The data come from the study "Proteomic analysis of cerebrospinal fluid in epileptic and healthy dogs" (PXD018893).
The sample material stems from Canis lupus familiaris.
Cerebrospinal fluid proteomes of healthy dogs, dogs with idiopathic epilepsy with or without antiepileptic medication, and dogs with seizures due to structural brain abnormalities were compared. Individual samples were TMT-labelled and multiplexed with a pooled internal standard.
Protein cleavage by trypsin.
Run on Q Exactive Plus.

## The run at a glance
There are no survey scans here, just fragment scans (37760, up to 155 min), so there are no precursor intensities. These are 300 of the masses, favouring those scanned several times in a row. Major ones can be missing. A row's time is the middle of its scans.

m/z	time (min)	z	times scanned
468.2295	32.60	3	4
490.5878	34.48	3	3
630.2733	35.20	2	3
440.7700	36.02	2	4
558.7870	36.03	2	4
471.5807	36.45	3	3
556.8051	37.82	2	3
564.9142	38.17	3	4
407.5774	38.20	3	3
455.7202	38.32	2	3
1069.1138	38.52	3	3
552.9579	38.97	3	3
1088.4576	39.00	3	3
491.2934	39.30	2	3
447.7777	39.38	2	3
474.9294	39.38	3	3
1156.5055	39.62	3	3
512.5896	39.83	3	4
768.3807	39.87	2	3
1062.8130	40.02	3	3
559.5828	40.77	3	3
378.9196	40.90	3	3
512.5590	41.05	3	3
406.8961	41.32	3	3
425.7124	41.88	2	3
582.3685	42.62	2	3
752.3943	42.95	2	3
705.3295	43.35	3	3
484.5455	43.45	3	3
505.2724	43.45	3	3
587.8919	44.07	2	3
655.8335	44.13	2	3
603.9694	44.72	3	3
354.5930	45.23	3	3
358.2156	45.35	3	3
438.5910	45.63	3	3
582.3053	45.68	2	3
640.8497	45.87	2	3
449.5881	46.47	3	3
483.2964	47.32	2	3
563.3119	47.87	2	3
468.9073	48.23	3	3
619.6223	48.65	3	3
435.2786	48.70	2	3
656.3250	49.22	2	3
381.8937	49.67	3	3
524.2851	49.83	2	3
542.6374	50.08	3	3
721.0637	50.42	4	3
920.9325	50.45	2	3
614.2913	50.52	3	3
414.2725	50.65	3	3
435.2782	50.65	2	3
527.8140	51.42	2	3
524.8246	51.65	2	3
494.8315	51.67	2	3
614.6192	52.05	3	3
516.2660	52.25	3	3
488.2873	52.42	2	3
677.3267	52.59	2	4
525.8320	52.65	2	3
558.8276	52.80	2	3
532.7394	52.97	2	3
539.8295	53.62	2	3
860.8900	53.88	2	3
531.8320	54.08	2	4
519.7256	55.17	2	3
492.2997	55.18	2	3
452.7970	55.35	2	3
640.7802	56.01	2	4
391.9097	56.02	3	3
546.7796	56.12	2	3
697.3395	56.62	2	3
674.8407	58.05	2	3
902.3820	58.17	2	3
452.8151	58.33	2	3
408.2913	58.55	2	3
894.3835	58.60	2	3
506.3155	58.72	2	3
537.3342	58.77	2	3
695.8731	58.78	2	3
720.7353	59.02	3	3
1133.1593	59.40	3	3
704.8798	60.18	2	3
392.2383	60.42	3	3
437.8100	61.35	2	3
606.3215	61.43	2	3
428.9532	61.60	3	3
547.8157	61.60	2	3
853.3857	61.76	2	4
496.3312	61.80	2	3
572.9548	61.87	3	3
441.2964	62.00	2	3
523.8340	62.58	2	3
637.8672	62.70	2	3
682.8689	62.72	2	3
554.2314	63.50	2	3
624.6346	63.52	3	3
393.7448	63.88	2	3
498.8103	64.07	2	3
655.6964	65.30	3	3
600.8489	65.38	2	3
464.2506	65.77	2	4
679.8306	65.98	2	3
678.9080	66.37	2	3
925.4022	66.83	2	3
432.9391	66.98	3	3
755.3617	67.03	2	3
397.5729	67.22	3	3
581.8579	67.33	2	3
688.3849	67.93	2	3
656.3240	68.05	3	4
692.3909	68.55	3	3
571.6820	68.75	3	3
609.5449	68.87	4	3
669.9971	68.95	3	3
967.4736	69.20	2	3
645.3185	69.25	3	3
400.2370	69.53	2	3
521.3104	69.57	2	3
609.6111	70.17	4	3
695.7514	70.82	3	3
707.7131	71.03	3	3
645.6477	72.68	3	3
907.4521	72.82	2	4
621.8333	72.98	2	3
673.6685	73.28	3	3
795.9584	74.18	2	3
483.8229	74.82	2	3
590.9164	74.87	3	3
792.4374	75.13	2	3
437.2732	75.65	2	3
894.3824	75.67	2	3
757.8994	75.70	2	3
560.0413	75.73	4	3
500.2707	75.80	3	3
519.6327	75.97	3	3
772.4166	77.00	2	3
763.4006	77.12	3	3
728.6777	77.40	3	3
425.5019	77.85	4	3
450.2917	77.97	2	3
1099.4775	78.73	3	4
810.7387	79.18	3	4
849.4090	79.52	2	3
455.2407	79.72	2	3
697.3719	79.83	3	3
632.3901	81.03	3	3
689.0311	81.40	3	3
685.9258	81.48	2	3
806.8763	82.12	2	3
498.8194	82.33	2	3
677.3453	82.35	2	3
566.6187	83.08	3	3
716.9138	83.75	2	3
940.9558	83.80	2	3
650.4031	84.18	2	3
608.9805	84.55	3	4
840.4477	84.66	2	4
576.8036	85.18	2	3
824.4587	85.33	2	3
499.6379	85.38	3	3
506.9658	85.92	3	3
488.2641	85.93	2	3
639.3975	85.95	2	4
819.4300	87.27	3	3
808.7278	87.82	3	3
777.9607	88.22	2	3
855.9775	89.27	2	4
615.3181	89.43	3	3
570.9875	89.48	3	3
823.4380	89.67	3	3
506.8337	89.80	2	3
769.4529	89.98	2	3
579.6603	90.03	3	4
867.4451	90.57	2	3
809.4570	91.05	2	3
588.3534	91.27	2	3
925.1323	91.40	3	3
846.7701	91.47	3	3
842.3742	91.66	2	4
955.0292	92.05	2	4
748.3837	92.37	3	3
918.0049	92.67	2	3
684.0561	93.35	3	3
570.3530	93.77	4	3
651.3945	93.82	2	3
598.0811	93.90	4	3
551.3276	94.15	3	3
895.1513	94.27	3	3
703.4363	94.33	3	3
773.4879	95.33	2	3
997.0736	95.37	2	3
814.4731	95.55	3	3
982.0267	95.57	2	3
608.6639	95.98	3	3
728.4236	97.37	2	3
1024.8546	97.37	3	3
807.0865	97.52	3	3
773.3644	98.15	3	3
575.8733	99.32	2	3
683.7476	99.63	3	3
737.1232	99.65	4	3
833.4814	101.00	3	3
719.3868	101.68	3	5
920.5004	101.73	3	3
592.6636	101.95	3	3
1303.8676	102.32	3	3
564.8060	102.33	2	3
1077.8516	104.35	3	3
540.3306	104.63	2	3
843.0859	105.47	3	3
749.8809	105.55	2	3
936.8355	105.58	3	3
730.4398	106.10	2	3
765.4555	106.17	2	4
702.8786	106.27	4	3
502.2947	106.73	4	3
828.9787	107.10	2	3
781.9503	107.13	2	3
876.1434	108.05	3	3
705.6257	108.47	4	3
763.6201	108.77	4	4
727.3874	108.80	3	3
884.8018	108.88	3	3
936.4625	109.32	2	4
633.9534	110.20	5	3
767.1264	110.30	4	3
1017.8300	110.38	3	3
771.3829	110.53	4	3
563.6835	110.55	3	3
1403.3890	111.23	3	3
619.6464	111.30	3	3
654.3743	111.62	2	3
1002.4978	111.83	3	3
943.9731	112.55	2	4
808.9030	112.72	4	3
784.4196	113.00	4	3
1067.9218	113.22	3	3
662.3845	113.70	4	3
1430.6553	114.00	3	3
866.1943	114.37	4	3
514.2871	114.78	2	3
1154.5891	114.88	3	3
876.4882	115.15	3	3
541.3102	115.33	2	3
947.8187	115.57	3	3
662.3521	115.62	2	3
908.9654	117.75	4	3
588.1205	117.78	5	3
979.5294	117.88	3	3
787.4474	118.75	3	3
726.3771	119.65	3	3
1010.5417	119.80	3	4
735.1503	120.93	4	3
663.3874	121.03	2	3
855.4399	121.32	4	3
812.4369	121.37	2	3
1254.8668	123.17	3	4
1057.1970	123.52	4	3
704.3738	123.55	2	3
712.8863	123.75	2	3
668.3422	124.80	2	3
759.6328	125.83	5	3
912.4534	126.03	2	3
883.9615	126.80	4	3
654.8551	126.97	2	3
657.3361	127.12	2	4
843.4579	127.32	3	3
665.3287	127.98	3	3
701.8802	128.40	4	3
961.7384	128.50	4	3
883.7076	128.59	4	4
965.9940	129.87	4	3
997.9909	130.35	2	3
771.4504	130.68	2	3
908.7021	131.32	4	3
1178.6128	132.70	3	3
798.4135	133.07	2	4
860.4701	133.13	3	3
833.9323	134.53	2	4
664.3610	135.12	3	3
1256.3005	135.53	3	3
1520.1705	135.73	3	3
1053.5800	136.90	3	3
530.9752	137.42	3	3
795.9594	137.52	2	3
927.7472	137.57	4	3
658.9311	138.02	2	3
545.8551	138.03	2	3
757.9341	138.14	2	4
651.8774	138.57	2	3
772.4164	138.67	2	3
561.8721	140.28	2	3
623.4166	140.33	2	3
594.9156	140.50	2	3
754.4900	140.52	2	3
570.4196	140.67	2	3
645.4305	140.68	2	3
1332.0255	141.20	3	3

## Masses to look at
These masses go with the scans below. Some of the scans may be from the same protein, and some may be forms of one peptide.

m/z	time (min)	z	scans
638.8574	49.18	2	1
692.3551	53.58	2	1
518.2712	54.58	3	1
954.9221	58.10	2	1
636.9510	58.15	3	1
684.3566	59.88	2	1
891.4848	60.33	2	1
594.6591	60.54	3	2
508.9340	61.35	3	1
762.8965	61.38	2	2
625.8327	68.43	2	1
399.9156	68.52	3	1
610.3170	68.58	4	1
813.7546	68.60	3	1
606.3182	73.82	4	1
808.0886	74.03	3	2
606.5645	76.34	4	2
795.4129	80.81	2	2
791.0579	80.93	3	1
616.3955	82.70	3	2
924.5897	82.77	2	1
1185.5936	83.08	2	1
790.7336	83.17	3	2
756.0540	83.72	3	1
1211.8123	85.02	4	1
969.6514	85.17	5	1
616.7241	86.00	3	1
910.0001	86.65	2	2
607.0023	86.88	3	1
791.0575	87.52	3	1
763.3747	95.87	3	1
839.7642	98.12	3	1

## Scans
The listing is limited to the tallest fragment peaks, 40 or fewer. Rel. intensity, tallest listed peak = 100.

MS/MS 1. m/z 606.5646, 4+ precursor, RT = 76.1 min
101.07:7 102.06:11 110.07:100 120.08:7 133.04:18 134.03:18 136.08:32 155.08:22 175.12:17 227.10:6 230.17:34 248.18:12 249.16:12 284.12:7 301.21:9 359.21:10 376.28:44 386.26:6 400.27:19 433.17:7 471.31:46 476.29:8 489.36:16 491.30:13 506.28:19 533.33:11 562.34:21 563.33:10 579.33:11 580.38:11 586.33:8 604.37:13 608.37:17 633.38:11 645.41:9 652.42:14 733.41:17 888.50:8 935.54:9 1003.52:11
Peak assignments: y1 +R 175.12 | y5 645.41 | y7 +QD 888.50 | y8 +D 1003.52 | b1 +[+229.1629]-A 301.21 | b2 +V 400.27 | b3 +A 471.31 | b4 +H 608.37 | a4 580.38 | int PGYN[+0.9840] 433.17 | imm. Q 101.07 | imm. H 110.07 | imm. Y 136.08 | intact tag 230.17
Best candidate: [+229.1629]-AVAHPGYN[+0.9840]AATHDQDIMLLR (confidence 70%) or [+229.1629]-AVAHPGYNAATHDQDIMLLR as its M+1 isotope (confidence 5%) or something unlisted (confidence 25%)
From: Kallikrein related peptidase 5 (KLK6, A0A8C0S6U4), if the peptide is right

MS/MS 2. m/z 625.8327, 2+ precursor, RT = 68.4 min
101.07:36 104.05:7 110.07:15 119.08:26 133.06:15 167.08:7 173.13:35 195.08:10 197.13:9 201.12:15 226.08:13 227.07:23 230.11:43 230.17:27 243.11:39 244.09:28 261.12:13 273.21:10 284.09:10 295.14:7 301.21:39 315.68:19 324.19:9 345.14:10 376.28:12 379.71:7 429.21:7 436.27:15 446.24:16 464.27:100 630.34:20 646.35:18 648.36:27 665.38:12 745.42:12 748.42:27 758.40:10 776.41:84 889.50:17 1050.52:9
Peak assignments: y1 +N 133.06 | y2 +Q 261.12 | b1 +[+229.1629]-A 301.21 | b2 +Y 464.27 | b4 +PS 648.36 | b5 +Q 776.41 | b6 +I 889.50 | y2-H2O 243.11 | y2-NH3 244.09 | y3-NH3 345.14 | b4-H2O 630.34 | b5-H2O 758.40 | a1 273.21 | a2 436.27 | a5 748.42 | int TQ 230.11 | imm. Q 101.07 | intact tag 230.17
Best candidate: [+229.1629]-AYPSQITQN (confidence 99%)
From: Kallikrein related peptidase 5 (KLK6, A0A8C0S6U4)

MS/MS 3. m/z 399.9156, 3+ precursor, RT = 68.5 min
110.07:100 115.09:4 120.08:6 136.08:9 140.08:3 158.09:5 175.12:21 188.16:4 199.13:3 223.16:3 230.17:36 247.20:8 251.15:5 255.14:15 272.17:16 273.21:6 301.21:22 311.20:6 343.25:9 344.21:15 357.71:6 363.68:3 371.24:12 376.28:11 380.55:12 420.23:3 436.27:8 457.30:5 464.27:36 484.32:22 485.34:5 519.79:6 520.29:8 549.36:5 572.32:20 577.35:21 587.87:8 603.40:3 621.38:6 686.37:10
Peak assignments: y1 +R 175.12 | y2 +P 272.17 | y3 +V 371.24 | y4 +L 484.32 | y5 +H 621.38 | y5++ 311.20 | b1 +[+229.1629]-A 301.21 | b2 +Y 464.27 | b3 +I 577.35 | b4++ +H 357.71 | y1-NH3 158.09 | y2-NH3 255.14 | a1 273.21 | a2 436.27 | a3 549.36 | int IH-CO 223.16 | int IH 251.15 | imm. H 110.07 | imm. Y 136.08 | intact tag 230.17
Best candidate: [+229.1629]-AYIHLVPR (confidence 99%)
From: Kallikrein related peptidase 5 (KLK6, A0A8C0S6U4)

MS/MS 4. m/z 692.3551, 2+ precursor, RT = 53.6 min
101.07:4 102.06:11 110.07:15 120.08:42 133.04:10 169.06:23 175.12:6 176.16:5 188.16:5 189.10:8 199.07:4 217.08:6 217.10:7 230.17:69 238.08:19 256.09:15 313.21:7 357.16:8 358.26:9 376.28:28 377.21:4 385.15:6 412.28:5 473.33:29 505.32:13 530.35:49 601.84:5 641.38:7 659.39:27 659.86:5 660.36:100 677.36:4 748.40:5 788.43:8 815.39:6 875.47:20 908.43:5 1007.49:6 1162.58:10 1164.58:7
Peak assignments: y1 +K[+229.1629] 376.28 | y2 +E 505.32 | y4 +GD 677.36 | y5 +A 748.40 | y6 +C[+57.0215] 908.43 | y7 +V 1007.49 | b1 +[+229.1629]-M[+15.9949] 377.21 | y1-H2O 358.26 | b2-CH4SO 412.28 | b6-CH4SO 815.39 | parent-CH4SO++ 660.36 | imm. E 102.06 | imm. C(cam) 133.04 | intact tag 230.17
Best candidate: [+229.1629]-M[+15.9949]VC[+57.0215]AGDEK[+229.1629] (confidence 90%)
From: Kallikrein related peptidase 5 (KLK6, A0A8C0S6U4)

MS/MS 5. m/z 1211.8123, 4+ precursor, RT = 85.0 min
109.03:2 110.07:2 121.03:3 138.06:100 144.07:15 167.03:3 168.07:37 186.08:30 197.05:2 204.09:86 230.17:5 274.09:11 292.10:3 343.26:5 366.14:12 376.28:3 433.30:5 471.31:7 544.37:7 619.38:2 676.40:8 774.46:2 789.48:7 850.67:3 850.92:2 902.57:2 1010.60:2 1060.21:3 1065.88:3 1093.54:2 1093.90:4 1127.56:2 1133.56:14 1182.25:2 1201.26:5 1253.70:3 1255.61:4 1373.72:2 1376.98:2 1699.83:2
Peak assignments: y1 +K[+229.1629] 376.28 | y2 +G 433.30 | y3 +W 619.38 | y4 +G 676.40 | y5 +L 789.48 | y6 +I 902.57 | y10 1373.72 | b1 +[+229.1629]-I 343.26 | b2 +Q 471.31 | b7 1010.60 | b9 +QD 1253.70 | oxonium HexNAc fragment 138.06 | oxonium HexNAc fragment 144.07 | oxonium HexNAc-2H2O 168.07 | oxonium HexNAc-H2O 186.08 | oxonium HexNAc 204.09 | oxonium HexHexNAc 366.14 | Y0+++ 1065.88 | Y1+++ 1133.56 | Y1+Fuc+++ 1182.25 | Y2+++ 1201.26 | Y1++ 1699.83 | imm. H 110.07 | intact tag 230.17
Best candidate: [+229.1629]-IQPLSLEQDC[+57.0215]SANHSSC[+57.0215]HILGWGK[+229.1629], glycosylated (about 1648 Da of glycan, composition uncertain), taking the precursor as the M+1 isotope peak (confidence 90%)
From: Kallikrein related peptidase 5 (KLK6, A0A8C0S6U4)

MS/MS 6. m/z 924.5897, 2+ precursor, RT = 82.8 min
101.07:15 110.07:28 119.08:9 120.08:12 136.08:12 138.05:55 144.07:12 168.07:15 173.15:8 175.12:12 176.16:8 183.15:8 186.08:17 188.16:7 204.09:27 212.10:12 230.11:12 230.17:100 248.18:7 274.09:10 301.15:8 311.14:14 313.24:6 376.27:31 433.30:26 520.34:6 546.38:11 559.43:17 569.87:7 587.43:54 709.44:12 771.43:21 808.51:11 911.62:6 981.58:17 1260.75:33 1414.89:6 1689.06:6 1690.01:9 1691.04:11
Peak assignments: y1 +K[+229.1629] 376.27 | y2 +G 433.30 | y3 +L 546.38 | y4 +Y 709.44 | y5 +V 808.51 | y9 1260.75 | b1 +[+229.1629]-K[+229.1629] 587.43 | b4 +PNL 911.62 | b5++ +Q 520.34 | b6++ +V 569.87 | b8 +YL 1414.89 | a1 559.43 | imm. Q 101.07 | imm. Y 136.08 | intact tag 230.17
Best candidate: [+229.1629]-K[+229.1629]PNLQVYLGK[+229.1629] as its M+1 isotope (confidence 99%)
From: Kallikrein related peptidase 5 (KLK6, A0A8C0S6U4)

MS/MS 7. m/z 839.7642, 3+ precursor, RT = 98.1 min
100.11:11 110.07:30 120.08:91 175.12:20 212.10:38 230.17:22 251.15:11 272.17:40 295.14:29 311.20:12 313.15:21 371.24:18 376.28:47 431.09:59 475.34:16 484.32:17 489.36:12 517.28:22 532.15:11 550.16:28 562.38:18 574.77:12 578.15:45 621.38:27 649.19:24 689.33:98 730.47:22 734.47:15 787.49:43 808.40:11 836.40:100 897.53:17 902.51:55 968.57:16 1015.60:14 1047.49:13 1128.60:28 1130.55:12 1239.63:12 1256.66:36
Compared with scan 3, the neutral mass is about 1319.55 Da heavier. Shared peaks include that scan's y1, y2, y3, y4, y5 and y5++.
Peak assignments: y1 +R 175.12 | y2 +P 272.17 | y3 +V 371.24 | y4 +L 484.32 | y5 +H 621.38 | y5++ 311.20 | y6 +I 734.47 | y7 +Y 897.53 | y8 +A 968.57 | y9 +C[+57.0215] 1128.60 | y10 +Q 1256.66 | b3 +[+229.1629]-TAD 517.28 | b5 +GD 689.33 | b6 +F 836.40 | b8 +PN 1047.49 | y10-NH3 1239.63 | a6 808.40 | int PN 212.10 | int IH 251.15 | int PNT-H2O 295.14 | int PNT 313.15 | imm. H 110.07 | imm. F 120.08 | intact tag 230.17
Best candidate: [+229.1629]-TADGDFPNTIQC[+57.0215]AYIHLVPR (confidence 99%)
From: Kallikrein related peptidase 5 (KLK6, A0A8C0S6U4)

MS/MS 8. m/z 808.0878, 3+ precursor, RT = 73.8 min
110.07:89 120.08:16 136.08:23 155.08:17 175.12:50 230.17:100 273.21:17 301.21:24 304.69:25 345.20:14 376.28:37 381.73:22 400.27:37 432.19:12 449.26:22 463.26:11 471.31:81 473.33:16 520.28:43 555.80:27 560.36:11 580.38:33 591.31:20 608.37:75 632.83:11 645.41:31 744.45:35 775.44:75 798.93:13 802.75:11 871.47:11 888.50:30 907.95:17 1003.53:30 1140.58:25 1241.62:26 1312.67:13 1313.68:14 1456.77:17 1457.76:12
Peak assignments: y1 +R 175.12 | y5 645.41 | y7 +QD 888.50 | y8 +D 1003.53 | y9 +H 1140.58 | y10 +T 1241.62 | y11 +A 1312.67 | y16++ 907.95 | b1 +[+229.1629]-A 301.21 | b2 +V 400.27 | b3 +A 471.31 | b4 +H 608.37 | b4++ 304.69 | b6++ +PG 381.73 | b7++ +Y 463.26 | b8++ +N 520.28 | b9++ +A 555.80 | b10++ +A 591.31 | y7-NH3 871.47 | b11-H2O++ 632.83 | a1 273.21 | a4 580.38 | int PG 155.08 | int PGYN 432.19 | imm. H 110.07 | imm. Y 136.08 | intact tag 230.17 | y11 13C 1313.68
Best candidate: [+229.1629]-AVAHPGYNAATHDQDIMLLR (confidence 99%)
From: Kallikrein related peptidase 5 (KLK6, A0A8C0S6U4)

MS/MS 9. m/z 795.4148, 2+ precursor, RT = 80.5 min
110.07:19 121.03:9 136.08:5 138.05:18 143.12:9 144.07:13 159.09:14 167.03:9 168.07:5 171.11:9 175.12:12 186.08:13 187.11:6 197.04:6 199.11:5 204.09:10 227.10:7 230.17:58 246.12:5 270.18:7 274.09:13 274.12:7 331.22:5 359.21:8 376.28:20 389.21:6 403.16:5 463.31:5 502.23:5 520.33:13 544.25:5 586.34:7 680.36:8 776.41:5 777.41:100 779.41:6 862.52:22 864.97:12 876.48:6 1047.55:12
Peak assignments: y1 +K[+229.1629] 376.28 | y2 +S 463.31 | y3 +G 520.33 | y4 +C[+57.0215] 680.36 | y5 +P 777.41 | y6 +V 876.48 | y8 +GN 1047.55 | b2 +GL 171.11 | b3 +V 270.18 | a2 143.12 | imm. W 159.09 | intact tag 230.17
Best candidate: GLVSWGNVPC[+57.0215]GSK[+229.1629] (confidence 90%)
From: Kallikrein related peptidase 5 (KLK6, A0A8C0S6U4)

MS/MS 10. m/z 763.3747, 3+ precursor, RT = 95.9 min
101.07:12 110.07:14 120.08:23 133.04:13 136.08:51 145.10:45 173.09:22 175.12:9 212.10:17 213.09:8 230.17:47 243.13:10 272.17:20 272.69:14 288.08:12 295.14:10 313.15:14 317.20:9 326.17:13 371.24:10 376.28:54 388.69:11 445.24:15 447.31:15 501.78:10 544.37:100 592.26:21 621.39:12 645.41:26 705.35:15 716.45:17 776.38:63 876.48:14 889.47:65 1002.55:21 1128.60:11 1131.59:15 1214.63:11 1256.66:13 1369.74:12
Relative to scan 7, this peptide measures about 229.17 Da lighter. Recurring here: that scan's y1, y2, y3, y5, y9 and y10.
Peak assignments: y1 +R 175.12 | y2 +P 272.17 | y3 +V 371.24 | y5 +HL 621.39 | y9 1128.60 | y10 +Q 1256.66 | y11 +I 1369.74 | b2 +TA 173.09 | a2 145.10 | int DGD 288.08 | int PNT-H2O 295.14 | int PNT 313.15 | imm. Q 101.07 | imm. H 110.07 | imm. F 120.08 | imm. C(cam) 133.04 | imm. Y 136.08
Best candidate: TADGDFPNTIQC[+57.0215]AYIHLVPR (confidence 90%)
From: Kallikrein related peptidase 5 (KLK6, A0A8C0S6U4)

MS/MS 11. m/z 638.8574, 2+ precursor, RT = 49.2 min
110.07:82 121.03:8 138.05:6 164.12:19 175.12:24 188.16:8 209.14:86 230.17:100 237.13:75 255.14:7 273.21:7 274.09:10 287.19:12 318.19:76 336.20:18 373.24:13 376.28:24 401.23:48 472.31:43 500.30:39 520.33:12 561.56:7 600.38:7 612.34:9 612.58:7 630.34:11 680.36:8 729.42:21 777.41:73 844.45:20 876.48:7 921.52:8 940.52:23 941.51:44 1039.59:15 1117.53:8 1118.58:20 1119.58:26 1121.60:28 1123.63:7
Against scan 9, this peptide measures about 313.11 Da lighter. Shared peaks include that scan's y1, y3, y4, y5 and y6.
Peak assignments: y1 +K[+229.1629] 376.28 | y3 +GS 520.33 | y4 +C[+57.0215] 680.36 | y5 +P 777.41 | y6 +V 876.48 | b1 +[+229.1629]-G 287.19 | b2 +N 401.23 | b3 +V 500.30 | a2 373.24 | a3 472.31 | parent-NH3++ 630.34 | intact tag 230.17
Best candidate: [+229.1629]-GNVPC[+57.0215]GSK[+229.1629] (confidence 99%)
From: Kallikrein related peptidase 5 (KLK6, A0A8C0S6U4)

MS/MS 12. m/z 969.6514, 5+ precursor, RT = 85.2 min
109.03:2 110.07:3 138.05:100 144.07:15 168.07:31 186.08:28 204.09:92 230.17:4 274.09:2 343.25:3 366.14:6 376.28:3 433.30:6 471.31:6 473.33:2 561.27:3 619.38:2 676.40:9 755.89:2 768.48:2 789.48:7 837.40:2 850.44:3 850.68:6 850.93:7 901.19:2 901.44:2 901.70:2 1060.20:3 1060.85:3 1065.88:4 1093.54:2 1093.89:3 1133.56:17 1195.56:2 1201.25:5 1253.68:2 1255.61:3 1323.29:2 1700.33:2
Peak assignments: y1 +K[+229.1629] 376.28 | y2 +G 433.30 | y3 +W 619.38 | y4 +G 676.40 | y5 +L 789.48 | y11++ 755.89 | b1 +[+229.1629]-I 343.25 | b2 +Q 471.31 | b5 +PLS 768.48 | b9 1253.68 | b19-NH3++ 1195.56 | oxonium HexNAc fragment 138.05 | oxonium HexNAc fragment 144.07 | oxonium HexNAc-2H2O 168.07 | oxonium HexNAc-H2O 186.08 | oxonium HexNAc 204.09 | oxonium HexHexNAc 366.14 | Y1++++ 850.44 | Y2++++ 901.19 | Y0+++ 1065.88 | Y1+++ 1133.56 | Y2+++ 1201.25 | imm. H 110.07 | intact tag 230.17 | Y2++++ 13C 901.44 | Y2++++ 13C2 901.70
Best candidate: [+229.1629]-IQPLSLEQDC[+57.0215]SAN[+1647.6132]HSSC[+57.0215]HILGWGK[+229.1629] as its M+1 isotope (confidence 90%)
From: Kallikrein related peptidase 5 (KLK6, A0A8C0S6U4)

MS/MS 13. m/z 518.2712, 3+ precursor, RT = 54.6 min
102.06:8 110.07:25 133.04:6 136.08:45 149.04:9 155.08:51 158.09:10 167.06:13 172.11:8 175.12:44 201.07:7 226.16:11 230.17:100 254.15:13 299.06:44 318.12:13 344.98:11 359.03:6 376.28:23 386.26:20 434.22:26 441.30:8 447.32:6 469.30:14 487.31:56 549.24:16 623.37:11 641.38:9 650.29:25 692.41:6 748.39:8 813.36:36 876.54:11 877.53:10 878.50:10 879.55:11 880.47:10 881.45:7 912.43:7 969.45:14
Peak assignments: y1 +R 175.12 | y3 +VC[+57.0215] 434.22 | y4 +D 549.24 | y5 +T 650.29 | y6 +Y 813.36 | y7 +V 912.43 | y8 +G 969.45 | b2 +EK[+229.1629] 487.31 | b4 +PG 641.38 | y1-NH3 158.09 | y2-NH3 318.12 | b2-H2O 469.30 | b4-H2O 623.37 | a1 102.06 | int PG 155.08 | int PGV 254.15 | imm. C(cam) 133.04 | imm. Y 136.08 | intact tag 230.17
Best candidate: EK[+229.1629]PGVYTDVC[+57.0215]R (confidence 99%)
From: Kallikrein related peptidase 5 (KLK6, A0A8C0S6U4)

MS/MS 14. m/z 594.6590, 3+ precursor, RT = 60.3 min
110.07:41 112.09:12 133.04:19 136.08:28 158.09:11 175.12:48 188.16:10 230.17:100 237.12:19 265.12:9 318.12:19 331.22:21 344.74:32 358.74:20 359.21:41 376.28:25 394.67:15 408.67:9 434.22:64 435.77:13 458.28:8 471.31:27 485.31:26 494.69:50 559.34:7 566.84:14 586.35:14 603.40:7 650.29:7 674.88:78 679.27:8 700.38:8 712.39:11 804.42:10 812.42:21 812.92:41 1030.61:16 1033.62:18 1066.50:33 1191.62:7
Relative to scan 13, this peptide measures about 229.16 Da heavier. Recurring here: scan 13's y1, y3 and y5.
Peak assignments: y1 +R 175.12 | y3 +VC[+57.0215] 434.22 | y5 +TD 650.29 | y9 1066.50 | y10++ +K[+229.1629] 712.39 | b1 +[+229.1629]-E 359.21 | b2++ +K[+229.1629] 358.74 | b4++ +PG 435.77 | b5++ +V 485.31 | b6++ +Y 566.84 | b8++ +TD 674.88 | b10++ +VC[+57.0215] 804.42 | y1-NH3 158.09 | y2-NH3 318.12 | a1 331.22 | int YT-CO 237.12 | int YT 265.12 | imm. R-NH3 112.09 | imm. C(cam) 133.04 | imm. Y 136.08 | intact tag 230.17
Best candidate: [+229.1629]-EK[+229.1629]PGVYTDVC[+57.0215]R (confidence 99%)
From: Kallikrein related peptidase 5 (KLK6, A0A8C0S6U4)

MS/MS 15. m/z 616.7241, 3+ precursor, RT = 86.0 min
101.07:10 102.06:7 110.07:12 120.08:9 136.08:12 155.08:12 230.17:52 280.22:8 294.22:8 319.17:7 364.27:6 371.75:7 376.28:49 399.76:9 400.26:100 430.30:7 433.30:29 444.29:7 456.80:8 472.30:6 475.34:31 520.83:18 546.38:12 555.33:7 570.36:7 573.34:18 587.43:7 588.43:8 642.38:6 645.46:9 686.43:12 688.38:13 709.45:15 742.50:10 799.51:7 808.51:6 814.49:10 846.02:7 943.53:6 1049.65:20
Peak assignments: y1 +K[+229.1629] 376.28 | y2 +G 433.30 | y3 +L 546.38 | y4 +Y 709.45 | y5 +V 808.51 | y7 +LQ 1049.65 | b1 +[+229.1629]-K[+229.1629] 587.43 | b1++ 294.22 | b3 +PN[+0.9840] 799.51 | b3++ 400.26 | b4++ +L 456.80 | b5++ +Q 520.83 | b6++ +V 570.36 | imm. Q 101.07 | imm. Y 136.08 | intact tag 230.17
Best candidate: [+229.1629]-K[+229.1629]PN[+0.9840]LQVYLGK[+229.1629] (confidence 98%)
From: Kallikrein related peptidase 5 (KLK6, A0A8C0S6U4)

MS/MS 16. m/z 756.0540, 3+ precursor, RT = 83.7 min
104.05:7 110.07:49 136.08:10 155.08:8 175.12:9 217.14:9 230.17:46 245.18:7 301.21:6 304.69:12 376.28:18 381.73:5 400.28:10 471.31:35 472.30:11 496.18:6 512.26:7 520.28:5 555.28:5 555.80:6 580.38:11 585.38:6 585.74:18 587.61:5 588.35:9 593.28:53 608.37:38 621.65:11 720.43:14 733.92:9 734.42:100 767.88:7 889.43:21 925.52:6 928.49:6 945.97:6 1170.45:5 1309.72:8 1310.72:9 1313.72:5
Compared with scan 8, this peptide measures about 156.10 Da lighter. The peaks in common include that scan's b1, b2, b3, b4, b4++, b6++, b8++ and b9++.
Peak assignments: y2 +LL 245.18 | b1 +[+229.1629]-A 301.21 | b2 +V 400.28 | b3 +A 471.31 | b4 +H 608.37 | b4++ 304.69 | b6++ +PG 381.73 | b8++ +YN 520.28 | b9++ +A 555.80 | b13++ 767.88 | b15++ +QD 889.43 | b16++ +I 945.97 | a4 580.38 | int HDQD 496.18 | imm. M 104.05 | imm. H 110.07 | imm. Y 136.08 | intact tag 230.17
Best candidate: [+229.1629]-AVAHPGYNAATHDQDIMLL (confidence 99%)
From: Kallikrein related peptidase 5 (KLK6, A0A8C0S6U4)

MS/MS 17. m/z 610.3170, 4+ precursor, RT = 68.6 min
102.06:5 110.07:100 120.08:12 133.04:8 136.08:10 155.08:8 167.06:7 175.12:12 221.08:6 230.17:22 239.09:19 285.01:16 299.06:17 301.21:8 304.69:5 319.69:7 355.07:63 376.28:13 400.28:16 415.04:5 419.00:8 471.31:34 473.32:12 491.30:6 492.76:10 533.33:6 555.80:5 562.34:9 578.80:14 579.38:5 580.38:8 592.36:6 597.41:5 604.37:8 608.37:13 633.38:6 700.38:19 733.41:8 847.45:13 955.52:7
Relative to scan 8, the neutral mass is about 16.00 Da heavier. The peaks in common include scan 8's b1, b2, b3, b4, b4++, b9++ and y1.
Peak assignments: y1 +R 175.12 | y9++ 578.80 | b1 +[+229.1629]-A 301.21 | b2 +V 400.28 | b3 +A 471.31 | b4 +H 608.37 | b4++ 304.69 | b9++ 555.80 | y5-CH4SO 597.41 | y8-CH4SO 955.52 | a4 580.38 | imm. H 110.07 | imm. Y 136.08 | intact tag 230.17
Best candidate: [+229.1629]-AVAHPGYNAATHDQDIM[+15.9949]LLR (confidence 90%)
From: Kallikrein related peptidase 5 (KLK6, A0A8C0S6U4)

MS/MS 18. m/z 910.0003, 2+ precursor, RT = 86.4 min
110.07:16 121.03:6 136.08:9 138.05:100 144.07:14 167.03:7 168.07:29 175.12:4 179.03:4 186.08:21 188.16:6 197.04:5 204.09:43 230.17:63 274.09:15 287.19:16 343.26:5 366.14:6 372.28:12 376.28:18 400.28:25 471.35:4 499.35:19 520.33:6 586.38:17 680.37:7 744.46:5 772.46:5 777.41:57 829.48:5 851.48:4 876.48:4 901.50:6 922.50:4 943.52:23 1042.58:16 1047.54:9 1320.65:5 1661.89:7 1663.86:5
Relative to scan 9, this peptide measures about 229.17 Da heavier. Recurring here: scan 9's y1, y3, y4, y5, y6 and y8. Moved by the same mass: that scan's b2 to 400.28, b3 to 499.35.
Peak assignments: y1 +K[+229.1629] 376.28 | y3 +GS 520.33 | y4 +C[+57.0215] 680.37 | y5 +P 777.41 | y6 +V 876.48 | y8 +GN 1047.54 | y10 +SW 1320.65 | b1 +[+229.1629]-G 287.19 | b2 +L 400.28 | b3 +V 499.35 | b4 +S 586.38 | b5 +W 772.46 | b6 +G 829.48 | b7 +N 943.52 | b8 +V 1042.58 | a2 372.28 | a3 471.35 | a5 744.46 | parent-NH3++ 901.50 | intact tag 230.17
Best candidate: [+229.1629]-GLVSWGNVPC[+57.0215]GSK[+229.1629] (confidence 99%)
From: Kallikrein related peptidase 5 (KLK6, A0A8C0S6U4)

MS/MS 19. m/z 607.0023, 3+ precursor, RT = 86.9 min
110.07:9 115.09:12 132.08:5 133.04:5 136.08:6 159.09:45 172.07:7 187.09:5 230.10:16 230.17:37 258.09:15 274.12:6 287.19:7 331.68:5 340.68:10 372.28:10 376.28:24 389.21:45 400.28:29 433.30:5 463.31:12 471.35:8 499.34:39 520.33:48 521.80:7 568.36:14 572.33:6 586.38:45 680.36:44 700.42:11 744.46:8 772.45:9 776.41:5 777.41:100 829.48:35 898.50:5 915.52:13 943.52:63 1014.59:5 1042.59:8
Same neutral mass as scan 18, at another charge and at about the same time. Recurring here: that scan's b5, b6, b7, b8, y1, y3, y4 and y5.
Peak assignments: y1 +K[+229.1629] 376.28 | y2 +S 463.31 | y3 +G 520.33 | y4 +C[+57.0215] 680.36 | y4++ 340.68 | y5 +P 777.41 | y5++ 389.21 | b1 +[+229.1629]-G 287.19 | b2 +L 400.28 | b3 +V 499.34 | b4 +S 586.38 | b5 +W 772.45 | b6 +G 829.48 | b7 +N 943.52 | b8 +V 1042.59 | y4-H2O++ 331.68 | b4-H2O 568.36 | a2 372.28 | a3 471.35 | a5 744.46 | a7 915.52 | a8 1014.59 | int GN 172.07 | int PC[+57.0215]-CO 230.10 | int PC[+57.0215] 258.09 | int SW 274.12 | imm. C(cam) 133.04 | imm. W 159.09 | intact tag 230.17
Best candidate: [+229.1629]-GLVSWGNVPC[+57.0215]GSK[+229.1629] (confidence 99%)
From: Kallikrein related peptidase 5 (KLK6, A0A8C0S6U4)

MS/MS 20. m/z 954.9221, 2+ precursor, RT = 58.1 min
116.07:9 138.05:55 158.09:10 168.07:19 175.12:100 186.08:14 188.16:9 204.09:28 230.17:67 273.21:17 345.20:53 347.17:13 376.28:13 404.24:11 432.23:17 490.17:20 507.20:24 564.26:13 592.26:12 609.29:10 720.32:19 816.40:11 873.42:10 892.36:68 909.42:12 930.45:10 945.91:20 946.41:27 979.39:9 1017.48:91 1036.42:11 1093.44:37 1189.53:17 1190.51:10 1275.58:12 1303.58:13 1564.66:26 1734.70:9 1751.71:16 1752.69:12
Peak assignments: y1 +R 175.12 | y3 +GD 347.17 | y4 +C[+57.0215] 507.20 | y7 +PLV 816.40 | y8 +G 873.42 | y9 +G 930.45 | y10 +S 1017.48 | y12 +GD 1189.53 | y15 +SC[+57.0215]Q 1564.66 | b1 +[+229.1629]-D 345.20 | b2 +S 432.23 | b3 +C[+57.0215] 592.26 | b4 +Q 720.32 | b6 +GD 892.36 | b7 +S 979.39 | b8 +G 1036.42 | b9 +G 1093.44 | b10 +P 1190.51 | b11 +L 1303.58 | y1-NH3 158.09 | y4-NH3 490.17 | a2 404.24 | a3 564.26 | a11 1275.58 | parent-H2O++ 945.91 | parent-NH3++ 946.41 | intact tag 230.17
Best candidate: [+229.1629]-DSC[+57.0215]QGDSGGPLVC[+57.0215]GDR (confidence 99%)
From: Kallikrein related peptidase 5 (KLK6, A0A8C0S6U4)

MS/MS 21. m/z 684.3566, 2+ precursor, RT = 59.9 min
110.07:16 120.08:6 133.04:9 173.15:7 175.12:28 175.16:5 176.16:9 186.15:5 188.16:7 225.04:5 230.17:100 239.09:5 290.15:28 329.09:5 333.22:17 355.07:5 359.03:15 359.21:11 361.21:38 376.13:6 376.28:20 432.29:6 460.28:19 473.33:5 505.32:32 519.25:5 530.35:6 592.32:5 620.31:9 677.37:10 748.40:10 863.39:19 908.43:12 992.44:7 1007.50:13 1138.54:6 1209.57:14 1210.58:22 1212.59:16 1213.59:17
Relative to scan 4, this peptide measures about 16.00 Da lighter. Shared peaks include scan 4's y1, y2, y4, y6 and y7. Shifted by that mass: scan 4's b1 to 361.21.
Peak assignments: y1 +K[+229.1629] 376.28 | y2 +E 505.32 | y4 +GD 677.37 | y6 +C[+57.0215]A 908.43 | y7 +V 1007.50 | b1 +[+229.1629]-M 361.21 | b2 +V 460.28 | b3 +C[+57.0215] 620.31 | b6 +AGD 863.39 | b7 +E 992.44 | a1 333.22 | a2 432.29 | a3 592.32 | imm. C(cam) 133.04 | intact tag 230.17
Best candidate: [+229.1629]-MVC[+57.0215]AGDEK[+229.1629] (confidence 99%)
From: Kallikrein related peptidase 5 (KLK6, A0A8C0S6U4)

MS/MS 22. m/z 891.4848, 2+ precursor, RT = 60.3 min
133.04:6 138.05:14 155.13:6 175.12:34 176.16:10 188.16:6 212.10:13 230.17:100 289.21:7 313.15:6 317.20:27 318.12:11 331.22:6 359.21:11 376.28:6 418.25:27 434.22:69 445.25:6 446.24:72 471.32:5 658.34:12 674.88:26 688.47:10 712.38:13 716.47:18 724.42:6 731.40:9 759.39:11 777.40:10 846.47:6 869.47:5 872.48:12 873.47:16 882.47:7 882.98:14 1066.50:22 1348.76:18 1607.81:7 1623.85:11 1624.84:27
The same neutral mass as scan 14, in a different charge state and at about the same time. The peaks in common include scan 14's b1, b8++, y1, y3, y9 and y10++.
Peak assignments: y1 +R 175.12 | y3 +VC[+57.0215] 434.22 | y9 1066.50 | y10++ +K[+229.1629] 712.38 | b1 +[+229.1629]-E 359.21 | b2 +K[+229.1629] 716.47 | b8 1348.76 | b8++ 674.88 | b9++ +V 724.42 | y2-NH3 318.12 | a1 331.22 | a2 688.47 | parent-H2O++ 882.47 | parent-NH3++ 882.98 | imm. C(cam) 133.04 | intact tag 230.17
Best candidate: [+229.1629]-EK[+229.1629]PGVYTDVC[+57.0215]R (confidence 99%)
From: Kallikrein related peptidase 5 (KLK6, A0A8C0S6U4)

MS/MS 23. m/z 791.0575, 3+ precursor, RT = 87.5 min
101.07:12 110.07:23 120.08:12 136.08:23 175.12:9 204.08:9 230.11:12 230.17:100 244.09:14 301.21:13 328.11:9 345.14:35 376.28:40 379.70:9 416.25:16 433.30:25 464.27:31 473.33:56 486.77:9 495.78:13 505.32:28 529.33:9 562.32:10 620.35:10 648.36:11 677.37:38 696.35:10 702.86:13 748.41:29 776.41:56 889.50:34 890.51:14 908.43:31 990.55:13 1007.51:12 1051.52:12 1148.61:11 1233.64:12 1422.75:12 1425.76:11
Relative to scan 21, the neutral mass is about 1003.45 Da heavier. Shared peaks include scan 21's y1, y2, y4, y6 and y7.
Peak assignments: y1 +K[+229.1629] 376.28 | y2 +E 505.32 | y3 +D 620.35 | y4 +G 677.37 | y5 +A 748.41 | y6 +C[+57.0215] 908.43 | y7 +V 1007.51 | b1 +[+229.1629]-A 301.21 | b2 +Y 464.27 | b4 +PS 648.36 | b5 +Q 776.41 | b6 +I 889.50 | b7 +T 990.55 | b9 +QN[+0.9840] 1233.64 | int TQ 230.11 | int QN[+0.9840] 244.09 | int TQN[+0.9840] 345.14 | imm. Q 101.07 | imm. Y 136.08 | intact tag 230.17
Best candidate: [+229.1629]-AYPSQITQN[+0.9840]MVC[+57.0215]AGDEK[+229.1629] (confidence 75%) or [+229.1629]-AYPSQITQ[+0.9840]NMVC[+57.0215]AGDEK[+229.1629] (confidence 20%)
From: Kallikrein related peptidase 5 (KLK6, A0A8C0S6U4)

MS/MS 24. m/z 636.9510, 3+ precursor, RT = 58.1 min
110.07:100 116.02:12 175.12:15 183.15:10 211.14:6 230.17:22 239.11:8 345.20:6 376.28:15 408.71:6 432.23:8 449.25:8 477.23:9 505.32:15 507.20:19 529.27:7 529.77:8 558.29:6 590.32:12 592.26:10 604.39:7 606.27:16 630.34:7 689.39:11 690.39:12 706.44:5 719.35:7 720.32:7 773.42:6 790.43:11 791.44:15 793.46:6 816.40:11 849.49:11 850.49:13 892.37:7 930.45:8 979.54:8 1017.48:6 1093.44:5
Same neutral mass as scan 20, at another charge and at about the same time. Recurring here: that scan's b4, b6, b9, y1, y4, y7, y9 and y10.
Peak assignments: y1 +R 175.12 | y4 +C[+57.0215]GD 507.20 | y5 +V 606.27 | y6 +L 719.35 | y7 +P 816.40 | y7++ 408.71 | y9 +GG 930.45 | y10 +S 1017.48 | b1 +[+229.1629]-D 345.20 | b2 +S 432.23 | b3 +C[+57.0215] 592.26 | b4 +Q 720.32 | b6 +GD 892.37 | b9 +SGG 1093.44 | intact tag 230.17
Best candidate: [+229.1629]-DSC[+57.0215]QGDSGGPLVC[+57.0215]GDR (confidence 99%)
From: Kallikrein related peptidase 5 (KLK6, A0A8C0S6U4)

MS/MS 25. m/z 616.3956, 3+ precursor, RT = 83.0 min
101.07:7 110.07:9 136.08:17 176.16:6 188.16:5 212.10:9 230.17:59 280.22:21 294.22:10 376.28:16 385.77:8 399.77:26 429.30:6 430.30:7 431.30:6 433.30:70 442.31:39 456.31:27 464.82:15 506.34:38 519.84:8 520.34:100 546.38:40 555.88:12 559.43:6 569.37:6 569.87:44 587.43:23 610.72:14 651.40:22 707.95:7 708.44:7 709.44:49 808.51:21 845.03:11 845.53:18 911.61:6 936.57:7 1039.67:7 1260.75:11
Against scan 15, this peptide measures about 0.99 Da lighter. Shared peaks include that scan's b1, b1++, y1, y2, y3, y4 and y5. Moved by the same mass, divided by the ion's charge: scan 15's b3++ to 399.77, b4++ to 456.31, b5++ to 520.34, b6++ to 569.87.
Peak assignments: y1 +K[+229.1629] 376.28 | y2 +G 433.30 | y3 +L 546.38 | y4 +Y 709.44 | y5 +V 808.51 | y6 +Q 936.57 | y9 +PNL 1260.75 | b1 +[+229.1629]-K[+229.1629] 587.43 | b1++ 294.22 | b3++ +PN 399.77 | b4 +L 911.61 | b4++ 456.31 | b5 +Q 1039.67 | b5++ 520.34 | b6++ +V 569.87 | b7++ +Y 651.40 | b8++ +L 707.95 | a1 559.43 | parent-NH3+++ 610.72 | int PN 212.10 | imm. Q 101.07 | imm. Y 136.08 | intact tag 230.17
Best candidate: [+229.1629]-K[+229.1629]PNLQVYLGK[+229.1629] (confidence 99%)
From: Kallikrein related peptidase 5 (KLK6, A0A8C0S6U4)

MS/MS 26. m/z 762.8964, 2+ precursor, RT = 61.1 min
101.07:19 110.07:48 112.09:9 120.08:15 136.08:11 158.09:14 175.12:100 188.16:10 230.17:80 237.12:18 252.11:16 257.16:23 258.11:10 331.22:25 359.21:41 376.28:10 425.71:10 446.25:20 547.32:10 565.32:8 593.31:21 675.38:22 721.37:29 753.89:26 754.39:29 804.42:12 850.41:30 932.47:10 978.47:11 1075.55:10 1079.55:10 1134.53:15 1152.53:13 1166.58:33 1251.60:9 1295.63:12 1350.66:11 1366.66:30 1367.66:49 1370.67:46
Peak assignments: y1 +R 175.12 | y5 547.32 | y6 +Q 675.38 | y7 +E 804.42 | y8 +Q 932.47 | y9 +F 1079.55 | y10 +S 1166.58 | b1 +[+229.1629]-E 359.21 | b2 +S 446.25 | b3 +F 593.31 | b4 +Q 721.37 | b5 +E 850.41 | b6 +Q 978.47 | b8 +SS 1152.53 | b9 +V 1251.60 | b10 +V 1350.66 | y1-NH3 158.09 | y2-NH3 257.16 | b8-H2O 1134.53 | a1 331.22 | a3 565.32 | parent-H2O++ 753.89 | parent-NH3++ 754.39 | int QE 258.11 | imm. Q 101.07 | imm. R-NH3 112.09 | imm. F 120.08 | intact tag 230.17
Best candidate: [+229.1629]-ESFQEQSSVVR (confidence 99%)
From: Kallikrein related peptidase 5 (KLK6, A0A8C0S6U4)

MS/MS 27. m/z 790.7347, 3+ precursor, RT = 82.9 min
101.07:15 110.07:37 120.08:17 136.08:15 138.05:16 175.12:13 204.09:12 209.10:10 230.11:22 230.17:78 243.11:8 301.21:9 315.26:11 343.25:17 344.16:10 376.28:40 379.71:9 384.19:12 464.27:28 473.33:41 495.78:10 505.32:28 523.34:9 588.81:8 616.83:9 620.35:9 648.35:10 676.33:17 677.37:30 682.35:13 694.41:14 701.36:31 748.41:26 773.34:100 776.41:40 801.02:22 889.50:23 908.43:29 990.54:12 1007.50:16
Compared with scan 21, this peptide measures about 1002.48 Da heavier. Shared peaks include that scan's y1, y2, y4, y6 and y7.
Peak assignments: y1 +K[+229.1629] 376.28 | y2 +E 505.32 | y3 +D 620.35 | y4 +G 677.37 | y5 +A 748.41 | y6 +C[+57.0215] 908.43 | y7 +V 1007.50 | b1 +[+229.1629]-A 301.21 | b2 +Y 464.27 | b4 +PS 648.35 | b5 +Q 776.41 | b6 +I 889.50 | b7 +T 990.54 | int TQN 344.16 | imm. Q 101.07 | imm. Y 136.08 | intact tag 230.17
Best candidate: [+229.1629]-AYPSQITQNMVC[+57.0215]AGDEK[+229.1629] (confidence 99%)
From: Kallikrein related peptidase 5 (KLK6, A0A8C0S6U4)

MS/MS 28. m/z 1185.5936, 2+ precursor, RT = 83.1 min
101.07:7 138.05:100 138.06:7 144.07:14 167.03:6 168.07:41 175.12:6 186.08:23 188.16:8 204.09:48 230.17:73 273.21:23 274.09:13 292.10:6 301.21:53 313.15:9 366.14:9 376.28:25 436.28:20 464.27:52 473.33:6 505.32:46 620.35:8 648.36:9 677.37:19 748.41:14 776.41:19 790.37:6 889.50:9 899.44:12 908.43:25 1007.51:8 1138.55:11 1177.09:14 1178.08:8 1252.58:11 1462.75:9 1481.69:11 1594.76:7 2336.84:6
The same neutral mass as scan 27, at another charge and at about the same time. Recurring here: that scan's b6, y1, y2, y3, y4, y5, y6 and y7.
Peak assignments: y1 +K[+229.1629] 376.28 | y2 +E 505.32 | y3 +D 620.35 | y4 +G 677.37 | y5 +A 748.41 | y6 +C[+57.0215] 908.43 | y7 +V 1007.51 | y8 +M 1138.55 | y9 +N 1252.58 | y11 +TQ 1481.69 | y12 +I 1594.76 | b1 +[+229.1629]-A 301.21 | b2 +Y 464.27 | b4 +PS 648.36 | b5 +Q 776.41 | b6 +I 889.50 | b11 1462.75 | a1 273.21 | a2 436.28 | parent-NH3++ 1177.09 | int PSQ 313.15 | imm. Q 101.07 | intact tag 230.17
Best candidate: [+229.1629]-AYPSQITQNMVC[+57.0215]AGDEK[+229.1629] (confidence 99%)
From: Kallikrein related peptidase 5 (KLK6, A0A8C0S6U4)

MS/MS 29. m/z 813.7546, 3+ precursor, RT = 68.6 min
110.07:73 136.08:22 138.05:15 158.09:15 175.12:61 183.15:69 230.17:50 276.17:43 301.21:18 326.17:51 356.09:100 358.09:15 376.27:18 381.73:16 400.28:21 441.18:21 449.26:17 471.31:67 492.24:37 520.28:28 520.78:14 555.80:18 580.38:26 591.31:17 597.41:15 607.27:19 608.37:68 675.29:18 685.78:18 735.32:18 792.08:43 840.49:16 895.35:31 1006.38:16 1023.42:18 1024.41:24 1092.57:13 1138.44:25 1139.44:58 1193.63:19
Peak assignments: y1 +R 175.12 | b1 +[+229.1629]-A 301.21 | b2 +V 400.28 | b3 +A 471.31 | b4 +H 608.37 | b6++ +PG 381.73 | b8++ +YN 520.28 | b9++ +A 555.80 | b10++ +A 591.31 | y1-NH3 158.09 | y5-CH4SO 597.41 | y10-CH4SO 1193.63 | b9-H2O 1092.57 | a4 580.38 | parent-CH4SO+++ 792.08 | imm. H 110.07 | imm. Y 136.08 | intact tag 230.17
Best candidate: [+229.1629]-AVAHPGYNAATHDQDIM[+15.9949]LLR as its M+1 isotope (confidence 85%) or [+229.1629]-AVAHPGYNAATH[+15.9949]DQDIMLLR as its M+1 isotope (confidence 5%)
From: Kallikrein related peptidase 5 (KLK6, A0A8C0S6U4)

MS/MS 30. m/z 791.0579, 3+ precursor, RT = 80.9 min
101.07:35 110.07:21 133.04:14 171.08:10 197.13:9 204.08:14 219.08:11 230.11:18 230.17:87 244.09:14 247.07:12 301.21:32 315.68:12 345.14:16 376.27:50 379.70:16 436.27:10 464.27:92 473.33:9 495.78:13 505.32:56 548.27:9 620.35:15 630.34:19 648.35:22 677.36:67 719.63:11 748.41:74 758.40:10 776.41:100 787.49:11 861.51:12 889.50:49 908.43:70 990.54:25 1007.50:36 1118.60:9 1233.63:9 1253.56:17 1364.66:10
Against scan 27, this peptide measures about 0.97 Da heavier. Recurring here: scan 27's b7, y1, y2, y3, y4, y5, y6 and y7.
Peak assignments: y1 +K[+229.1629] 376.27 | y2 +E 505.32 | y3 +D 620.35 | y4 +G 677.36 | y5 +A 748.41 | y6 +C[+57.0215] 908.43 | y7 +V 1007.50 | y9 +N[+0.9840]M 1253.56 | b1 +[+229.1629]-A 301.21 | b2 +Y 464.27 | b4 +PS 648.35 | b5 +Q 776.41 | b6 +I 889.50 | b7 +T 990.54 | b8 +Q 1118.60 | b9 +N[+0.9840] 1233.63 | b10 +M 1364.66 | b4-H2O 630.34 | b5-H2O 758.40 | a2 436.27 | a6 861.51 | int N[+0.9840]M-CO 219.08 | int TQ 230.11 | int QN[+0.9840] 244.09 | int N[+0.9840]M 247.07 | int TQN[+0.9840] 345.14 | imm. Q 101.07 | imm. C(cam) 133.04 | intact tag 230.17
Best candidate: [+229.1629]-AYPSQITQN[+0.9840]MVC[+57.0215]AGDEK[+229.1629] (confidence 98%)
From: Kallikrein related peptidase 5 (KLK6, A0A8C0S6U4)

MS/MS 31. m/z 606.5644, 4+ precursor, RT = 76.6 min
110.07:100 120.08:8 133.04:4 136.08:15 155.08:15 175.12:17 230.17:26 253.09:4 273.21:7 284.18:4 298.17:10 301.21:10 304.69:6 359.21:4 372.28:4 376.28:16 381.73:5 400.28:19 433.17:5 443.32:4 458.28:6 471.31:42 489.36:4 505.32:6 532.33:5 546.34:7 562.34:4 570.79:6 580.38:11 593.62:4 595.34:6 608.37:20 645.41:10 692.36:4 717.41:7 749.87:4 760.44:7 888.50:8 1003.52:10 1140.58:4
Against scan 8, this peptide measures about 0.99 Da heavier. Shared peaks include scan 8's b4, b4++, b6++, y1, y5, y7, y8 and y9.
Peak assignments: y1 +R 175.12 | y4 +MLL 532.33 | y5 +I 645.41 | y6 +D 760.44 | y7 +Q 888.50 | y8 +D 1003.52 | y9 +H 1140.58 | y9++ 570.79 | y12++ +AAT 692.36 | y13++ +N[+0.9840] 749.87 | b1 +[+229.1629]-A 301.21 | b2 +V 400.28 | b3 +A 471.31 | b4 +H 608.37 | b4++ 304.69 | b6++ +PG 381.73 | b15+++ 593.62 | a1 273.21 | a2 372.28 | a3 443.32 | a4 580.38 | int PG 155.08 | int HD 253.09 | int PGYN[+0.9840] 433.17 | imm. H 110.07 | imm. Y 136.08 | intact tag 230.17
Best candidate: [+229.1629]-AVAHPGYN[+0.9840]AATHDQDIMLLR (confidence 98%)
From: Kallikrein related peptidase 5 (KLK6, A0A8C0S6U4)

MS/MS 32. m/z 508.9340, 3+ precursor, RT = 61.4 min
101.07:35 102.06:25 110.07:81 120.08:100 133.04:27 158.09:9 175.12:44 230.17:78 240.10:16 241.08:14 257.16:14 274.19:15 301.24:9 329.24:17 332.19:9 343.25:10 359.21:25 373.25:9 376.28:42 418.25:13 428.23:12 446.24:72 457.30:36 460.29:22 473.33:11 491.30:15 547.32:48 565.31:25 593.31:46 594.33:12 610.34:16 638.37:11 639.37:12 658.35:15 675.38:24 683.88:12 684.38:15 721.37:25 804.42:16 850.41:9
The same neutral mass as scan 26, at another charge and at about the same time. The peaks in common include that scan's b2, b3, b4, b5, y1, y5, y6 and y7.
Peak assignments: y1 +R 175.12 | y2 +V 274.19 | y3 +V 373.25 | y4 +S 460.29 | y5 +S 547.32 | y6 +Q 675.38 | y7 +E 804.42 | b1 +[+229.1629]-E 359.21 | b2 +S 446.24 | b3 +F 593.31 | b4 +Q 721.37 | b5 +E 850.41 | y1-NH3 158.09 | y2-NH3 257.16 | y6-NH3 658.35 | b2-H2O 428.23 | a2 418.25 | imm. Q 101.07 | imm. E 102.06 | imm. F 120.08 | intact tag 230.17
Best candidate: [+229.1629]-ESFQEQSSVVR (confidence 99%)
From: Kallikrein related peptidase 5 (KLK6, A0A8C0S6U4)

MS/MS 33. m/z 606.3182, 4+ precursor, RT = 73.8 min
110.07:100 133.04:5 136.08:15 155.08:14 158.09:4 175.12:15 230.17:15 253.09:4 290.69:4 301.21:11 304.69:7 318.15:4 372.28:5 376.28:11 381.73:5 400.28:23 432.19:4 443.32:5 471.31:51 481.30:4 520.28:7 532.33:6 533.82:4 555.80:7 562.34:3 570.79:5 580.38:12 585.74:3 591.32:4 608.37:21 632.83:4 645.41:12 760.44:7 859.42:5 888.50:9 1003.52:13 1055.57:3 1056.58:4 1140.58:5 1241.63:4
Same neutral mass as scan 8, in a different charge state and at about the same time. The peaks in common include scan 8's b9++, b10++, y1, y5, y7, y8, y9 and y10.
Peak assignments: y1 +R 175.12 | y4 +MLL 532.33 | y5 +I 645.41 | y6 +D 760.44 | y7 +Q 888.50 | y8 +D 1003.52 | y9 +H 1140.58 | y9++ 570.79 | y10 +T 1241.63 | y15++ 859.42 | b1 +[+229.1629]-A 301.21 | b2 +V 400.28 | b3 +A 471.31 | b4 +H 608.37 | b4++ 304.69 | b6++ +PG 381.73 | b8++ +YN 520.28 | b9++ +A 555.80 | b10++ +A 591.32 | y1-NH3 158.09 | b11-H2O++ 632.83 | a2 372.28 | a3 443.32 | a4 580.38 | int PG 155.08 | int HD 253.09 | int PGY 318.15 | int PGYN 432.19 | imm. H 110.07 | imm. Y 136.08 | intact tag 230.17
Best candidate: [+229.1629]-AVAHPGYNAATHDQDIMLLR (confidence 99%)
From: Kallikrein related peptidase 5 (KLK6, A0A8C0S6U4)

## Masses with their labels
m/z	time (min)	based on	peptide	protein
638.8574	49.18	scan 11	[+229.1629]-GNVPC[+57.0215]GSK[+229.1629]	KLK6
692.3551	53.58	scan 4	[+229.1629]-M[+15.9949]VC[+57.0215]AGDEK[+229.1629]	KLK6
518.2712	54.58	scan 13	EK[+229.1629]PGVYTDVC[+57.0215]R	KLK6
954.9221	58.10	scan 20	[+229.1629]-DSC[+57.0215]QGDSGGPLVC[+57.0215]GDR	KLK6
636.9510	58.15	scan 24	[+229.1629]-DSC[+57.0215]QGDSGGPLVC[+57.0215]GDR	KLK6
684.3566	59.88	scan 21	[+229.1629]-MVC[+57.0215]AGDEK[+229.1629]	KLK6
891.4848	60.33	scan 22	[+229.1629]-EK[+229.1629]PGVYTDVC[+57.0215]R	KLK6
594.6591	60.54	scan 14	[+229.1629]-EK[+229.1629]PGVYTDVC[+57.0215]R	KLK6
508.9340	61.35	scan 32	[+229.1629]-ESFQEQSSVVR	KLK6
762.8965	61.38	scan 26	[+229.1629]-ESFQEQSSVVR	KLK6
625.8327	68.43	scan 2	[+229.1629]-AYPSQITQN	KLK6
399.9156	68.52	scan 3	[+229.1629]-AYIHLVPR	KLK6
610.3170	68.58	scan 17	[+229.1629]-AVAHPGYNAATHDQDIM[+15.9949]LLR	KLK6
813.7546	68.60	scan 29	[+229.1629]-AVAHPGYNAATHDQDIM[+15.9949]LLR as its M+1 isotope (site uncertain)	KLK6
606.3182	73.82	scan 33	[+229.1629]-AVAHPGYNAATHDQDIMLLR	KLK6
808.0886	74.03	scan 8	[+229.1629]-AVAHPGYNAATHDQDIMLLR	KLK6
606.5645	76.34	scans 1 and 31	[+229.1629]-AVAHPGYN[+0.9840]AATHDQDIMLLR	KLK6
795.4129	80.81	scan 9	GLVSWGNVPC[+57.0215]GSK[+229.1629]	KLK6
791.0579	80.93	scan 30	[+229.1629]-AYPSQITQN[+0.9840]MVC[+57.0215]AGDEK[+229.1629]	KLK6
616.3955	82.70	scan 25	[+229.1629]-K[+229.1629]PNLQVYLGK[+229.1629]	KLK6
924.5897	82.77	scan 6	[+229.1629]-K[+229.1629]PNLQVYLGK[+229.1629] as its M+1 isotope	KLK6
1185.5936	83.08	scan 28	[+229.1629]-AYPSQITQNMVC[+57.0215]AGDEK[+229.1629]	KLK6
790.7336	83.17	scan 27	[+229.1629]-AYPSQITQNMVC[+57.0215]AGDEK[+229.1629]	KLK6
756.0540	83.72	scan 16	[+229.1629]-AVAHPGYNAATHDQDIMLL	KLK6
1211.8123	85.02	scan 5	[+229.1629]-IQPLSLEQDC[+57.0215]SANHSSC[+57.0215]HILGWGK[+229.1629] with an N-glycan of about 1648 Da, composition not settled, taking the precursor as the M+1 isotope peak	KLK6
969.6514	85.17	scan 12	[+229.1629]-IQPLSLEQDC[+57.0215]SAN[+1647.6132]HSSC[+57.0215]HILGWGK[+229.1629] as its M+1 isotope	KLK6
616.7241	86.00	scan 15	[+229.1629]-K[+229.1629]PN[+0.9840]LQVYLGK[+229.1629]	KLK6
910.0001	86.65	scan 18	[+229.1629]-GLVSWGNVPC[+57.0215]GSK[+229.1629]	KLK6
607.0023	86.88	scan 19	[+229.1629]-GLVSWGNVPC[+57.0215]GSK[+229.1629]	KLK6
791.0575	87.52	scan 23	[+229.1629]-AYPSQITQN[+0.9840]MVC[+57.0215]AGDEK[+229.1629] (site uncertain)	KLK6
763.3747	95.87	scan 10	TADGDFPNTIQC[+57.0215]AYIHLVPR	KLK6
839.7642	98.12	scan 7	[+229.1629]-TADGDFPNTIQC[+57.0215]AYIHLVPR	KLK6

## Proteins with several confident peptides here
- Scans 2, 3, 4, 5, 6, 7, 8, 9, 10, 11, 12, 13, 14, 15, 16, 17, 18, 19, 20, 21, 22, 23, 24, 25, 26, 27, 28, 29, 30, 31, 32 and 33: 14 peptides of Kallikrein related peptidase 5 (KLK6, A0A8C0S6U4). These scans cover residues 122-131, 138-168, 179-222, 228-244, 248-263 and 266-289 of its 301 residues. Scan 1 may belong here too.